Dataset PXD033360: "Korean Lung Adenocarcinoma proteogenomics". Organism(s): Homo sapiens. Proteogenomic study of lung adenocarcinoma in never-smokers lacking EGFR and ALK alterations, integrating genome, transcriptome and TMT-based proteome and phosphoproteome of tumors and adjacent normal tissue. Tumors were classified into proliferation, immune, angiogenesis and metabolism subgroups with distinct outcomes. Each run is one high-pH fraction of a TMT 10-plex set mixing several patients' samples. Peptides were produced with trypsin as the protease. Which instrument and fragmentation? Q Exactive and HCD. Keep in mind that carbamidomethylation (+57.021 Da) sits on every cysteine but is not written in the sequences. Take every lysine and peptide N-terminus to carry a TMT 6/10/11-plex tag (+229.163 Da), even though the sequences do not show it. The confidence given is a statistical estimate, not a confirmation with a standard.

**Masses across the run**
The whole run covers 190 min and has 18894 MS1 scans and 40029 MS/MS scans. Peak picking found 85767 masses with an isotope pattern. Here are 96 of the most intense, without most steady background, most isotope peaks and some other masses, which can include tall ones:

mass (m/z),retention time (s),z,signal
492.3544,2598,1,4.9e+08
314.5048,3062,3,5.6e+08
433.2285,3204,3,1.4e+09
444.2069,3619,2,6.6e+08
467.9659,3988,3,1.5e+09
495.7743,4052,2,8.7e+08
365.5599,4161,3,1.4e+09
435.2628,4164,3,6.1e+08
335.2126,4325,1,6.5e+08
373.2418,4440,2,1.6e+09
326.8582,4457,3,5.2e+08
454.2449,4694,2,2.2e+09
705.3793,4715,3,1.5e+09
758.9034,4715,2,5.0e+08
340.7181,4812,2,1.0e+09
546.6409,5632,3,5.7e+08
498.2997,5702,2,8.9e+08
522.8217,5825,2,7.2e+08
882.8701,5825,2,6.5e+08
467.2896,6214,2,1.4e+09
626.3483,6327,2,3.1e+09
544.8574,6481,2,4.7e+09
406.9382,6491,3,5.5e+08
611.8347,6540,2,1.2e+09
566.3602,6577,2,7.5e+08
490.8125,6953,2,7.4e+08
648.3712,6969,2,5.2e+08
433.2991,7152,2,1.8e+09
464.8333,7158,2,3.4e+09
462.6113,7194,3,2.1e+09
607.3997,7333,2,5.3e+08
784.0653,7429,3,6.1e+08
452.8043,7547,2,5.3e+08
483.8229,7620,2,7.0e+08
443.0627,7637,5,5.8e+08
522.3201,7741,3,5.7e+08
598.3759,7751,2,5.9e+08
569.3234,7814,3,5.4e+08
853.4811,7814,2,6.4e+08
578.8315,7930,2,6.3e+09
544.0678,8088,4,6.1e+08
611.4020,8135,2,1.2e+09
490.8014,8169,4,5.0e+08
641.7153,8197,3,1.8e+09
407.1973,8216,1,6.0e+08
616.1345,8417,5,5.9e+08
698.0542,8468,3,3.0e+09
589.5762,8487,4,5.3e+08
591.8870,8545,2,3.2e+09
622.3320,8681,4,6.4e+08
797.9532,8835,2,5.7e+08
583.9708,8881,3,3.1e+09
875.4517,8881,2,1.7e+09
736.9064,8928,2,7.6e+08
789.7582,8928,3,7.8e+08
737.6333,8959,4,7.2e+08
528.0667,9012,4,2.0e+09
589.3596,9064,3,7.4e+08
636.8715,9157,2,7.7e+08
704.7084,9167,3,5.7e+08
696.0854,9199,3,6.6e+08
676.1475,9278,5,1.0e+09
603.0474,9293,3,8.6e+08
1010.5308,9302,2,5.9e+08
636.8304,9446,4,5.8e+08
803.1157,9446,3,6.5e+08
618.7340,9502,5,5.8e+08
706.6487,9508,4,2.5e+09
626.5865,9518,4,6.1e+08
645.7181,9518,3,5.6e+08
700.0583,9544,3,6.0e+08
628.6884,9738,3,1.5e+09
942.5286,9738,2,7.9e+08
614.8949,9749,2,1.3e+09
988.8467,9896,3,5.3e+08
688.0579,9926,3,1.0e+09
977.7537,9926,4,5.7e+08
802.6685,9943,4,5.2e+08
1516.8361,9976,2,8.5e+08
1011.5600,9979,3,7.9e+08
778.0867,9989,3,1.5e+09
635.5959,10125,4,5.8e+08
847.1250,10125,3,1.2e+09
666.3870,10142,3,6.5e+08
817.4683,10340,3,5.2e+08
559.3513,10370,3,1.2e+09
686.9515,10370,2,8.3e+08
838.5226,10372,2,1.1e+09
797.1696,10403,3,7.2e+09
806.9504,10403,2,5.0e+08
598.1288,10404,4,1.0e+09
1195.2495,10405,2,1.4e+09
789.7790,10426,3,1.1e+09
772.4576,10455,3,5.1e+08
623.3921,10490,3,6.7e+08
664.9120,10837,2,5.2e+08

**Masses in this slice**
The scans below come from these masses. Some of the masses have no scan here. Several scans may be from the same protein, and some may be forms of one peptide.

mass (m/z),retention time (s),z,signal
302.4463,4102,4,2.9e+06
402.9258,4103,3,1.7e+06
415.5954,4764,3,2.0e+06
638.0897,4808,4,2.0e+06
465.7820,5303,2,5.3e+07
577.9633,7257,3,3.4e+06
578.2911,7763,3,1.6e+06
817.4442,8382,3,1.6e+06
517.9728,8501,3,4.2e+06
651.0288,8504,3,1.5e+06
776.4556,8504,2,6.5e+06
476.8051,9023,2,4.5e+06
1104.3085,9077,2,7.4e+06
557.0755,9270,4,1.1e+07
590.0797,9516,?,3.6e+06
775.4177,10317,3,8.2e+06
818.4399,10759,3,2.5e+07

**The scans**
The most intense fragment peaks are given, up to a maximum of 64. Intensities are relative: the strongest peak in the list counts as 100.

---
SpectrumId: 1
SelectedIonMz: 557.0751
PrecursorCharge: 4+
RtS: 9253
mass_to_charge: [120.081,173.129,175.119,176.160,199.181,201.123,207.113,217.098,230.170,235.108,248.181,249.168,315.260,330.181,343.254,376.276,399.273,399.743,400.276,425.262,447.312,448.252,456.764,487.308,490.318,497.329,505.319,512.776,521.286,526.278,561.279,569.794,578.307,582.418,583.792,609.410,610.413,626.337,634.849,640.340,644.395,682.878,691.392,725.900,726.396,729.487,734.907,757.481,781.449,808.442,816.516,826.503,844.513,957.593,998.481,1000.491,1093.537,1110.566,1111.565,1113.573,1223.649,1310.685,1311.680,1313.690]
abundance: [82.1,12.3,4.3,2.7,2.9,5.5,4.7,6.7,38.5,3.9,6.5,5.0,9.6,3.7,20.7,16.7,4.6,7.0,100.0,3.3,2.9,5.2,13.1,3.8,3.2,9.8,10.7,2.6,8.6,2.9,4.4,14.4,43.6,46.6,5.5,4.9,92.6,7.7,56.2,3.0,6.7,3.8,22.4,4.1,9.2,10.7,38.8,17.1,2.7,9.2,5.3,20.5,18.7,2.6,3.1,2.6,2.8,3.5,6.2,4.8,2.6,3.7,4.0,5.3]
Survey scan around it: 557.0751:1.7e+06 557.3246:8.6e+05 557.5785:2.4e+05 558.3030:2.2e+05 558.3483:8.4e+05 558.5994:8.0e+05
Fragment annotation:
- 376.276: y1
- 505.319: y2
- 399.743: y4(2+)
- 456.764: y5(2+)
- 521.286: y6(2+)
- 578.307: y7(2+)
- 634.849: y8(2+)
- 691.392: y9(2+)
- 734.907: y10(2+)
- 808.442: y11(2+)
- 343.254: b1
- 400.276: b2
- 497.329: b3
- 610.413: b4
- 757.481: b5
- 844.513: b6
- 957.593: b7
- 487.308: y2-H2O
- 644.395: y3-NH3
- 781.449: y4-NH3
- 448.252: y5-NH3(2+)
- 512.776: y6-NH3(2+)
- 569.794: y7-NH3(2+)
- 626.337: y8-NH3(2+)
- 682.878: y9-NH3(2+)
- 725.900: y10-H2O(2+)
- 726.396: y10-NH3(2+)
- 826.503: b6-H2O
- 315.260: a1
- 582.418: a4
- 729.487: a5
- 816.516: a6
- 173.129: SL-CO internal
- 201.123: SL internal
- 207.113: FS-CO internal
- 217.098: FS-H2O internal
- 235.108: FS internal
- 120.081: imm(F)
- 230.170: cleaved tag
Plausible peptides:
1. LGPLFSLLNENHREK (0.99)
Source protein: 26S proteasome non-ATPase regulatory subunit 5 (PSMD5, Q16401)

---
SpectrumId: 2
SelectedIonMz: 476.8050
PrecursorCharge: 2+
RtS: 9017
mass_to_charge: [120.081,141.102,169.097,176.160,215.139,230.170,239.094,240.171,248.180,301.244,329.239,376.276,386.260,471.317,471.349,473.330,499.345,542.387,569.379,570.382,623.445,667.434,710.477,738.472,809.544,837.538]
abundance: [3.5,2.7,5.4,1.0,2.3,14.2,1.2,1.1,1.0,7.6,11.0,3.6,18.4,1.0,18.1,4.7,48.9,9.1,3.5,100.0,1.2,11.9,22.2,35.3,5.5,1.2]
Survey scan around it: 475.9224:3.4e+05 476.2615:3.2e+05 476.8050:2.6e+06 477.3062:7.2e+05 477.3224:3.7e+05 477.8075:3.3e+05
Fragment annotation:
- 215.139: y2
- 329.239: b1
- 386.260: b2
- 499.345: b3
- 570.382: b4
- 667.434: b5
- 738.472: b6
- 837.538: b7
- 301.244: a1
- 471.349: a3
- 542.387: a4
- 710.477: a6
- 809.544: a7
- 141.102: AP-CO internal
- 169.097: AP internal
- 230.170: cleaved tag
Plausible peptides:
1. VGLAPAVP (0.99)
Source protein: Cathepsin E (CTSE, P14091)

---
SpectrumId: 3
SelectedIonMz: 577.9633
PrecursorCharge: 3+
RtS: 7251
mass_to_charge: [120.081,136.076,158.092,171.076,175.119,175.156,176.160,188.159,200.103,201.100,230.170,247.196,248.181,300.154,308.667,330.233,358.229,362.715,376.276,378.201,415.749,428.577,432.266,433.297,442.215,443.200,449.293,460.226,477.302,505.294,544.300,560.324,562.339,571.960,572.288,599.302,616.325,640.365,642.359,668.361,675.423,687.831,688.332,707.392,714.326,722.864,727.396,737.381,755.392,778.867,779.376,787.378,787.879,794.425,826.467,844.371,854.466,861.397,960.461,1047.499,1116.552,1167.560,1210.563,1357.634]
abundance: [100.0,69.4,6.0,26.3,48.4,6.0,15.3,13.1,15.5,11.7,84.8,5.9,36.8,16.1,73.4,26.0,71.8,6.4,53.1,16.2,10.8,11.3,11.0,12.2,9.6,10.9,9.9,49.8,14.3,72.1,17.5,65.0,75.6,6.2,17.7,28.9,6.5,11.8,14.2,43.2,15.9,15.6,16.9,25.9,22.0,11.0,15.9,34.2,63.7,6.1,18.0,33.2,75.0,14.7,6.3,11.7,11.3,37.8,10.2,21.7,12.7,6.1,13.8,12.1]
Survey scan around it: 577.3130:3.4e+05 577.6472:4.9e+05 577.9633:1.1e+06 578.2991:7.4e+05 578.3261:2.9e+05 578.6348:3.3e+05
Fragment annotation:
- 175.119: y1
- 460.226: y4
- 616.325: y5
- 308.667: y5(2+)
- 687.831: y11(2+)
- 358.229: b1
- 505.294: b2
- 668.361: b3
- 755.392: b4
- 854.466: b5
- 1116.552: b7
- 158.092: y1-NH3
- 442.215: y4-H2O
- 443.200: y4-NH3
- 599.302: y5-NH3
- 300.154: y5-NH3(2+)
- 714.326: y6-NH3
- 861.397: y7-NH3
- 960.461: y8-NH3
- 1047.499: y9-NH3
- 1210.563: y10-NH3
- 1357.634: y11-NH3
- 737.381: b4-H2O
- 330.233: a1
- 477.302: a2
- 640.365: a3
- 727.396: a4
- 826.467: a5
- 571.960: parent-H2O(3+)
- 572.288: parent-NH3(3+)
- 120.081: imm(F)
- 136.076: imm(Y)
- 230.170: cleaved tag
- 688.332: y11(2+) 13C
Plausible peptides:
1. QFYSVFDRGNNR (0.99)
Source protein: Cathepsin E (CTSE, P14091)
Probable co-eluting peptide: TTQFSCTLGEK, charge 3, m/z 577.31; its peaks: y1 376.276, b2 432.266, b3 560.324, y3 562.339, y4 675.423, b4 707.392, b5 794.425

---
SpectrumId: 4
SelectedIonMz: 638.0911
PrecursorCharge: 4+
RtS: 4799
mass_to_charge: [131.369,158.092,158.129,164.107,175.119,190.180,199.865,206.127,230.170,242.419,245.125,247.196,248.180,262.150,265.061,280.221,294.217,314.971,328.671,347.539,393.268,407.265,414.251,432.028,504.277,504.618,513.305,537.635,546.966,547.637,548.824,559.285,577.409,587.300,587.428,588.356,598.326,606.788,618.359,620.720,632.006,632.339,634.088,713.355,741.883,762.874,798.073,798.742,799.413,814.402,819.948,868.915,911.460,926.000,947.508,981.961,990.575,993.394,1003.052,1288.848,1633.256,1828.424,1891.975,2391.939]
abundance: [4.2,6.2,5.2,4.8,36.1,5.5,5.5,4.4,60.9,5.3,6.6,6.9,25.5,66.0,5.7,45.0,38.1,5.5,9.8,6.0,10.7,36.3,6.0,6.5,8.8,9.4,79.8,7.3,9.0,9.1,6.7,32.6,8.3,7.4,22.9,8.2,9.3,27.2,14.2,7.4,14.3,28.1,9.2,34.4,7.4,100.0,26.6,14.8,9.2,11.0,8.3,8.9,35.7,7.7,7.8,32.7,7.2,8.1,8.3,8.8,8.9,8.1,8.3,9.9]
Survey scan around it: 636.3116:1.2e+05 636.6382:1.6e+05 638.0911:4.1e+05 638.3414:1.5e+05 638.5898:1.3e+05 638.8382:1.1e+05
Fragment annotation:
- 175.119: y1
- 262.150: y2
- 559.285: y5
- 328.671: y6(2+)
- 713.355: y7
- 814.402: y8
- 911.460: y9
- 762.874: y14(2+)
- 868.915: y16(2+)
- 981.961: y18(2+)
- 587.428: b1
- 294.217: b1(2+)
- 407.265: b3(2+)
- 513.305: b5(2+)
- 548.824: b6(2+)
- 504.277: b9(3+)
- 819.948: b10(2+)
- 546.966: b10(3+)
- 947.508: b13(2+)
- 632.006: b13(3+)
- 158.092: y1-NH3
- 245.125: y2-NH3
- 618.359: b7-NH3(2+)
- 230.170: cleaved tag
- 632.339: b13(3+) 13C
Plausible peptides:
1. KPEPDAREEQPTGPPAESR (0.99)
Source protein: OTU domain-containing protein 7B (OTUD7B, Q6GQQ9)

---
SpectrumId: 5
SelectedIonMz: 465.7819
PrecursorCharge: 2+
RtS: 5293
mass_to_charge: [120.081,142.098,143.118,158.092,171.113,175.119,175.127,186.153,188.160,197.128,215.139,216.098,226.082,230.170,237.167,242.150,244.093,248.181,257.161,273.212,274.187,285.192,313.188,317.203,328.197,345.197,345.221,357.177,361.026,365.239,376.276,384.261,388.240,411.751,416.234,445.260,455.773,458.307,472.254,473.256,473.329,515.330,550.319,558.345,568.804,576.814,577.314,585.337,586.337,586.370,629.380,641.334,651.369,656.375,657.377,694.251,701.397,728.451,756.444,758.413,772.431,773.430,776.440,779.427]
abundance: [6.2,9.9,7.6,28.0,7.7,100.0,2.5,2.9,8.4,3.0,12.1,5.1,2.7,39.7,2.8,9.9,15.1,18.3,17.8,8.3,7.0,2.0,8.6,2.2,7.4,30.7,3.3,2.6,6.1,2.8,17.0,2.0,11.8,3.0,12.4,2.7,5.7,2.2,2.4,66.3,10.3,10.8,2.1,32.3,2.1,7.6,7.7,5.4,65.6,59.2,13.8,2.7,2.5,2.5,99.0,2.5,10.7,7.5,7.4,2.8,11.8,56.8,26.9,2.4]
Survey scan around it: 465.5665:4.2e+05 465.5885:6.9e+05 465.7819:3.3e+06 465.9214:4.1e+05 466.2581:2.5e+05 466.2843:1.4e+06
Fragment annotation:
- 175.119: y1
- 274.187: y2
- 345.221: y3
- 458.307: y4
- 515.330: y5
- 586.370: y6
- 345.197: b1
- 416.234: b2
- 473.256: b3
- 586.337: b4
- 657.377: b5
- 756.444: b6
- 158.092: y1-NH3
- 257.161: y2-NH3
- 328.197: y3-NH3
- 317.203: a1
- 388.240: a2
- 445.260: a3
- 558.345: a4
- 629.380: a5
- 728.451: a6
- 143.118: GL-CO internal
- 171.113: GL internal
- 242.150: AGL internal
- 313.188: AGLA internal
- 230.170: cleaved tag
Plausible peptides:
1. DAGLAVR (0.99)
Source protein: Bifunctional purine biosynthesis protein ATIC (ATIC, P31939)

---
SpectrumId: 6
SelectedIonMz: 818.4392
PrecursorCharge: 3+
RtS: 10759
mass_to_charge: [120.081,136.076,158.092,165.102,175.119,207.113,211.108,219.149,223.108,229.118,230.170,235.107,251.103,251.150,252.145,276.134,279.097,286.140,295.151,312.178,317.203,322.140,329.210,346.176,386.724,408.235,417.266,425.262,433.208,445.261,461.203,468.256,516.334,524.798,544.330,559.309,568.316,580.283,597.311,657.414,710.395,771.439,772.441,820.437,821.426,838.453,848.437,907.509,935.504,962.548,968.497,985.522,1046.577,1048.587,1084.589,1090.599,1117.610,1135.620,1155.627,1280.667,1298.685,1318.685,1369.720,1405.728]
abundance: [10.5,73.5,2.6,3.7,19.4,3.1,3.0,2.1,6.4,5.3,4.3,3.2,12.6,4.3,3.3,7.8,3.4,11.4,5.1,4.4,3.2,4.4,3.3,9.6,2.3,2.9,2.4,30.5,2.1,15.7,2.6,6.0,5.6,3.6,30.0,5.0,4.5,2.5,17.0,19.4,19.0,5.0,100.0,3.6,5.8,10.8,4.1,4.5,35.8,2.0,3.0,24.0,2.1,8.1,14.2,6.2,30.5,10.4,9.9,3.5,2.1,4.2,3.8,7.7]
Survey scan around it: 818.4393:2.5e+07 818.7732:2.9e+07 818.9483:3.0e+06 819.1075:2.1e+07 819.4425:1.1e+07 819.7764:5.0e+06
Fragment annotation:
- 175.119: y1
- 312.178: y2
- 425.262: y3
- 597.311: y5
- 710.395: y6
- 838.453: y7
- 985.522: y8
- 1084.589: y9
- 1155.627: y10
- 1318.685: y11
- 1405.728: y12
- 317.203: b1
- 445.261: b2
- 544.330: b3
- 657.414: b4
- 772.441: b5
- 935.504: b6
- 1048.587: b7
- 1135.620: b8
- 1298.685: b9
- 1369.720: b10
- 158.092: y1-NH3
- 295.151: y2-NH3
- 408.235: y3-NH3
- 580.283: y5-NH3
- 820.437: y7-H2O
- 821.426: y7-NH3
- 968.497: y8-NH3
- 1117.610: b8-H2O
- 1280.667: b9-H2O
- 417.266: a2
- 516.334: a3
- 907.509: a6
- 207.113: YA-CO internal
- 223.108: SY-CO internal
- 229.118: LD internal
- 235.107: YA internal
- 251.103: SY internal
- 251.150: LH internal
- 276.134: FQ internal
- 279.097: DY internal
- 286.140: LGD internal
- 322.140: SYA internal
- 120.081: imm(F)
- 136.076: imm(Y)
- 230.170: cleaved tag
Plausible peptides:
1. SQVLDYLSYAVFQLGDLHR (0.99)
Source protein: Prolyl 4-hydroxylase subunit alpha-2 (P4HA2, O15460)

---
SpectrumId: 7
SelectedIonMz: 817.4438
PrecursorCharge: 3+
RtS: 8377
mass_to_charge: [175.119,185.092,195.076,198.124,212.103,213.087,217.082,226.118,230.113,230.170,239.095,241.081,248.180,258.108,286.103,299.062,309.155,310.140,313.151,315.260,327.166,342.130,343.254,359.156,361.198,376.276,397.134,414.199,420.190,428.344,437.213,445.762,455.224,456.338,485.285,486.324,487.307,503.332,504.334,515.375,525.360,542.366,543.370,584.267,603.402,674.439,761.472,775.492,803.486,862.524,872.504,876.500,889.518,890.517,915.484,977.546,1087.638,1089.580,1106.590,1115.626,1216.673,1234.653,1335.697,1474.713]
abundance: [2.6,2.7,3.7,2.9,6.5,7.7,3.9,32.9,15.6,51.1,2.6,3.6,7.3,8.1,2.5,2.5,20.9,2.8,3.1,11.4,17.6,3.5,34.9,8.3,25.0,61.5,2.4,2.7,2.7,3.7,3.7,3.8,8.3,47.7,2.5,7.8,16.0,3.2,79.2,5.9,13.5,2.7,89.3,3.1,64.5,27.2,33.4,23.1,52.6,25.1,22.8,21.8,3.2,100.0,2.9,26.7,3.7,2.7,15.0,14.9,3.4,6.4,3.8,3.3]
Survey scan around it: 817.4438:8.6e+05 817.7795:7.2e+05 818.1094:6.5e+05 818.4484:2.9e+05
Fragment annotation:
- 376.276: y1
- 504.334: y2
- 603.402: y3
- 674.439: y4
- 761.472: y5
- 876.500: y6
- 977.546: y7
- 1106.590: y8
- 1234.653: y9
- 1335.697: y10
- 343.254: b1
- 456.338: b2
- 543.370: b3
- 803.486: b5
- 890.517: b6
- 1115.626: b8
- 1216.673: b9
- 486.324: y2-H2O
- 487.307: y2-NH3
- 525.360: b3-H2O
- 872.504: b6-H2O
- 315.260: a1
- 428.344: a2
- 515.375: a3
- 775.492: a5
- 862.524: a6
- 1087.638: a8
- 185.092: SP internal
- 198.124: PQ-CO internal
- 212.103: QT-H2O internal
- 217.082: TD internal
- 226.118: PQ internal
- 230.113: QT internal
- 258.108: QE internal
- 309.155: PQT-H2O internal
- 313.151: SPQ internal
- 327.166: PQT internal
- 359.156: TQE internal
- 414.199: SPQT internal
- 455.224: PQTQ internal
- 584.267: PQTQE internal
- 230.170: cleaved tag
Plausible peptides:
1. LLSPYSPQTQETDSAVQK (0.99)
Source protein: Disco-interacting protein 2 homolog B (DIP2B, Q9P265)

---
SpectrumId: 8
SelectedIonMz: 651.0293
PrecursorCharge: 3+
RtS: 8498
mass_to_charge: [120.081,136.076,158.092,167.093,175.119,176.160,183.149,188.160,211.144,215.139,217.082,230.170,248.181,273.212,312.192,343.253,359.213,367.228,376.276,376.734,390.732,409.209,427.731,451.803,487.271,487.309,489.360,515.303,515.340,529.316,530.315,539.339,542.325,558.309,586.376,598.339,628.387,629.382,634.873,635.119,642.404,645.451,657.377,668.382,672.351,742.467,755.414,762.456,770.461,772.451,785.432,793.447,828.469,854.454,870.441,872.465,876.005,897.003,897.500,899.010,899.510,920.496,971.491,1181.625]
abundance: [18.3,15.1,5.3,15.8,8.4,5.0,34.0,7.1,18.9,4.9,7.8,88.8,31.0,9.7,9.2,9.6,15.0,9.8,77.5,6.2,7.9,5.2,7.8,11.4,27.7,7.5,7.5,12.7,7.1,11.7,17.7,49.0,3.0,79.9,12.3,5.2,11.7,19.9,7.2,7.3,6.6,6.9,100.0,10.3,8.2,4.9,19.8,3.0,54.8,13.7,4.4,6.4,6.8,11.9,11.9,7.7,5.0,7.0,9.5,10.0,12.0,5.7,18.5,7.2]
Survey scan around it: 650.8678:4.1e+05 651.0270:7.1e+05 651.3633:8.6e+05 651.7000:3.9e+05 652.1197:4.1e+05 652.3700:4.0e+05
Fragment annotation:
- 376.276: y1
- 539.339: y2
- 668.382: y3
- 755.414: y4
- 870.441: y5
- 971.491: y6
- 1181.625: y8
- 359.213: b1
- 487.271: b2
- 558.309: b3
- 657.377: b4
- 770.461: b5
- 530.315: a3
- 629.382: a4
- 742.467: a5
- 183.149: IP-CO internal
- 211.144: IP internal
- 215.139: LT internal
- 217.082: TD internal
- 312.192: PLT internal
- 136.076: imm(Y)
- 230.170: cleaved tag
Plausible peptides:
1. EQAVIPLTDSEYK (0.99)
Source protein: OTU domain-containing protein 7B (OTUD7B, Q6GQQ9)

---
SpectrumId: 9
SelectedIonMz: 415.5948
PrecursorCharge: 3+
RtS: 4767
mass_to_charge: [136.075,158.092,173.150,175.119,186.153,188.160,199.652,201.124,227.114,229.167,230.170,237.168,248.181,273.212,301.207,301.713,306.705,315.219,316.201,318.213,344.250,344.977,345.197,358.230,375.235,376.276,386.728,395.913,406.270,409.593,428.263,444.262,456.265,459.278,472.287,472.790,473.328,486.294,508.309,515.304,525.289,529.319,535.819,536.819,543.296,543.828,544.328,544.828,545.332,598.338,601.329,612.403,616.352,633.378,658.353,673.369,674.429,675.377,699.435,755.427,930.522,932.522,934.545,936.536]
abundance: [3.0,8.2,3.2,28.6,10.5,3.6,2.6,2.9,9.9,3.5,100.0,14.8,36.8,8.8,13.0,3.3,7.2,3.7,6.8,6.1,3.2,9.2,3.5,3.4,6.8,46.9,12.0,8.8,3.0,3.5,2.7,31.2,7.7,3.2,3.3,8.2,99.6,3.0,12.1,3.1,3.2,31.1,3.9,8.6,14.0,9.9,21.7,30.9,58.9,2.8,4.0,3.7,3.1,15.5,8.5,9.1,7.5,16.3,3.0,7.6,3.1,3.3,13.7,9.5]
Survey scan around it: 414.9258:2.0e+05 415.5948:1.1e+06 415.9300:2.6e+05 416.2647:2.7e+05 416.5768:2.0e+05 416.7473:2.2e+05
Fragment annotation:
- 376.276: y1
- 473.328: y2
- 237.168: y2(2+)
- 472.790: y6(2+)
- 301.207: b1
- 386.728: b5(2+)
- 755.427: b5-NH3
- 273.212: a1
- 409.593: parent-H2O(3+)
- 230.170: cleaved tag
Plausible peptides:
1. ATVRDPK (0.70)
Source protein: Prolyl 4-hydroxylase subunit alpha-2 (P4HA2, O15460), if the peptide is right

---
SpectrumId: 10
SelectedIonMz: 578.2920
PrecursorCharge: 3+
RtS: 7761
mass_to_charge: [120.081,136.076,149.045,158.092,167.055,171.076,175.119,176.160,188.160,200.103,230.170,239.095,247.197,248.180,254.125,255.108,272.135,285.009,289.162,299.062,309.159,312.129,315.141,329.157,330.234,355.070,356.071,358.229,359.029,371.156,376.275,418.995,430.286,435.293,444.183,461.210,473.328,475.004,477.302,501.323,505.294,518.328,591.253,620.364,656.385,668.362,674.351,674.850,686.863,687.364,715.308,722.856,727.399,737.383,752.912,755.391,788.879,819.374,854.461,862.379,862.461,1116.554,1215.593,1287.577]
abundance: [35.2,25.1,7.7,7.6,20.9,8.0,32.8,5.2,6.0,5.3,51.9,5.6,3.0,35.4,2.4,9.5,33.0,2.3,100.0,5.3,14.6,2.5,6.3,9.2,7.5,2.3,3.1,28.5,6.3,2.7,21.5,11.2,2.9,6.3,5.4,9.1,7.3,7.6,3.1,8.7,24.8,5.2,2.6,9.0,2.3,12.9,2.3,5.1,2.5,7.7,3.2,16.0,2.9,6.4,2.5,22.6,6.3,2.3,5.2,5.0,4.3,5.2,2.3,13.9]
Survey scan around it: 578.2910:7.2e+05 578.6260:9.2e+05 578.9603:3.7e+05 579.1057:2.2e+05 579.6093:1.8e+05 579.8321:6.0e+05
Against scan 3, the neutral mass is about 0.99 Da heavier. Shared peaks include that scan's b1, b2, b3, b4, b5, b7 and y1. Moved by the same mass, divided by the ion's charge: scan 3's y4 to 461.210, y5(2+) to 309.159.
Fragment annotation:
- 175.119: y1
- 289.162: y2
- 461.210: y4
- 309.159: y5(2+)
- 358.229: b1
- 505.294: b2
- 668.362: b3
- 755.391: b4
- 854.461: b5
- 1116.554: b7
- 722.856: b10(2+)
- 158.092: y1-NH3
- 272.135: y2-NH3
- 444.183: y4-NH3
- 715.308: y6-NH3
- 862.379: y7-NH3
- 737.383: b4-H2O
- 330.234: a1
- 477.302: a2
- 727.399: a4
- 329.157: DRG internal
- 120.081: imm(F)
- 136.076: imm(Y)
- 230.170: cleaved tag
Plausible peptides:
1. QFYSVFDRGN(deam)NR (0.99)
Source protein: Cathepsin E (CTSE, P14091)

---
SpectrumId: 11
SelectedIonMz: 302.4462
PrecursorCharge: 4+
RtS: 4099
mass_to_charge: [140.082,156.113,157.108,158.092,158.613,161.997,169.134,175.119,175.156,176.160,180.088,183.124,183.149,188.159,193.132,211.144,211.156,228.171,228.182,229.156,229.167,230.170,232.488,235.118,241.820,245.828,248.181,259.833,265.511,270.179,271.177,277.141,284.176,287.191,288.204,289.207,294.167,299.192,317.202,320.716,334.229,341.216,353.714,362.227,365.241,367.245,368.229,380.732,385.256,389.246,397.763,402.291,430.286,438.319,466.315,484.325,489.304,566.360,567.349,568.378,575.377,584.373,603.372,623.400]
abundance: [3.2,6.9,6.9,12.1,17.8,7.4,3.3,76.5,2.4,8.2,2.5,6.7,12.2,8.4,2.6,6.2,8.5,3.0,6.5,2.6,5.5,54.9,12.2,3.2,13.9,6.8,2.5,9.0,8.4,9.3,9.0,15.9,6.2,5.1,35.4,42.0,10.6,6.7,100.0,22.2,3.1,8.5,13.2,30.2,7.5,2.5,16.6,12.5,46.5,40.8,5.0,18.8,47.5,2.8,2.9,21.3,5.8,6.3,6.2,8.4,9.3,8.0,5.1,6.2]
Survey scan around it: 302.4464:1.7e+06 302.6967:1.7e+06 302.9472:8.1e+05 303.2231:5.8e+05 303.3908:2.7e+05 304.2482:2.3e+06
Fragment annotation:
- 175.119: y1
- 288.204: y2
- 385.256: y3
- 193.132: y3(2+)
- 484.325: y4
- 320.716: y5(2+)
- 389.246: y6(2+)
- 259.833: y6(3+)
- 317.202: b1
- 430.286: b2
- 567.349: b3
- 284.176: b3(2+)
- 362.227: b4(2+)
- 241.820: b4(3+)
- 157.108: y1-H2O
- 158.092: y1-NH3
- 271.177: y2-NH3
- 367.245: y3-H2O
- 368.229: y3-NH3
- 466.315: y4-H2O
- 623.400: y5-NH3
- 380.732: y6-NH3(2+)
- 353.714: b4-NH3(2+)
- 289.207: a1
- 402.291: a2
- 183.149: PL-CO internal
- 211.144: PL internal
- 294.167: HR internal
- 230.170: cleaved tag
Plausible peptides:
1. SLHRVPLR (0.99)
Source protein: Cathepsin E (CTSE, P14091)

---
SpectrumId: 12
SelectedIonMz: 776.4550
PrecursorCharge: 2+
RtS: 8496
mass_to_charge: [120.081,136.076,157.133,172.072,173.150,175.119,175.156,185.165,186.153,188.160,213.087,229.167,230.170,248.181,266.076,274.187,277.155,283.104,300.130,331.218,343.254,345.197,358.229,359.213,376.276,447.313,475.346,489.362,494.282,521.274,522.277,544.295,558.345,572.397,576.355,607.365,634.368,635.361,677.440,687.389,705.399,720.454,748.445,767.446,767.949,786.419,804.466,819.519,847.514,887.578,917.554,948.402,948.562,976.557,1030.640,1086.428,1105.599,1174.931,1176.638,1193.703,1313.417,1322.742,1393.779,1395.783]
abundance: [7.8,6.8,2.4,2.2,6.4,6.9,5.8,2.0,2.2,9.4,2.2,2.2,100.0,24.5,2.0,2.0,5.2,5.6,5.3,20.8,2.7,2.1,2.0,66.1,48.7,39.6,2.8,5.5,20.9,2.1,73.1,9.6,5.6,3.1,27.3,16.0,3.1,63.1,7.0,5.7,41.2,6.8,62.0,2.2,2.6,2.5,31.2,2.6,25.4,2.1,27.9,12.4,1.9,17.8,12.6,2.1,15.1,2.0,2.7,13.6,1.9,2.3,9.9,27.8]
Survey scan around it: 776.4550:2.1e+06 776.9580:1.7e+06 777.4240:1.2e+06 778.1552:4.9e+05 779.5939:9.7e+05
Fragment annotation:
- 376.276: y1
- 447.313: y2
- 576.355: y3
- 705.399: y4
- 804.466: y5
- 917.554: y6
- 1030.640: y7
- 1193.703: y8
- 359.213: b1
- 522.277: b2
- 635.361: b3
- 748.445: b4
- 847.514: b5
- 976.557: b6
- 1105.599: b7
- 1176.638: b8
- 558.345: y3-H2O
- 687.389: y4-H2O
- 331.218: a1
- 494.282: a2
- 607.365: a3
- 720.454: a4
- 819.519: a5
- 948.562: a6
- 767.446: parent-H2O(2+)
- 767.949: parent-NH3(2+)
- 277.155: YI internal
- 136.076: imm(Y)
- 230.170: cleaved tag
Plausible peptides:
1. EYILVEEAK (0.99)
Source protein: Prolyl 4-hydroxylase subunit alpha-2 (P4HA2, O15460)

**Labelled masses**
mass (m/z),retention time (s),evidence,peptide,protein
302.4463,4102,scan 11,SLHRVPLR,CTSE
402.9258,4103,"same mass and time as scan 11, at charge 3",SLHRVPLR,CTSE
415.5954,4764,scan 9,ATVRDPK (uncertain),"P4HA2, if the peptide is right"
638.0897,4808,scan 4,KPEPDAREEQPTGPPAESR,OTUD7B
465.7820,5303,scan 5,DAGLAVR,ATIC
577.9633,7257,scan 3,QFYSVFDRGNNR,CTSE
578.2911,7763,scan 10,QFYSVFDRGN(deam)NR,CTSE
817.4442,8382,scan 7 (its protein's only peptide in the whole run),LLSPYSPQTQETDSAVQK,DIP2B (rests on one peptide)
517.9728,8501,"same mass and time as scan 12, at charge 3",EYILVEEAK,P4HA2
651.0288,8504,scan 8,EQAVIPLTDSEYK,OTUD7B
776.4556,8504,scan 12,EYILVEEAK,P4HA2
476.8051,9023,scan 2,VGLAPAVP,CTSE
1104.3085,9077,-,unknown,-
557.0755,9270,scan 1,LGPLFSLLNENHREK,PSMD5
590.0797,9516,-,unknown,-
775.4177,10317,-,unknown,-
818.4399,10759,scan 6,SQVLDYLSYAVFQLGDLHR,P4HA2

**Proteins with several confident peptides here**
- Scans 2, 3, 10 and 11: 3 peptides of Cathepsin E (CTSE, P14091). These scans cover residues 20-27 and 377-396 of its 396 residues.
- Scans 4 and 8: 2 peptides of OTU domain-containing protein 7B (OTUD7B, Q6GQQ9). These scans cover residues 373-385 and 666-684 of its 843 residues.
- Scans 6 and 12: 2 peptides of Prolyl 4-hydroxylase subunit alpha-2 (P4HA2, O15460). These scans cover residues 46-54 and 207-225 of its 535 residues. Scan 9 may belong here too.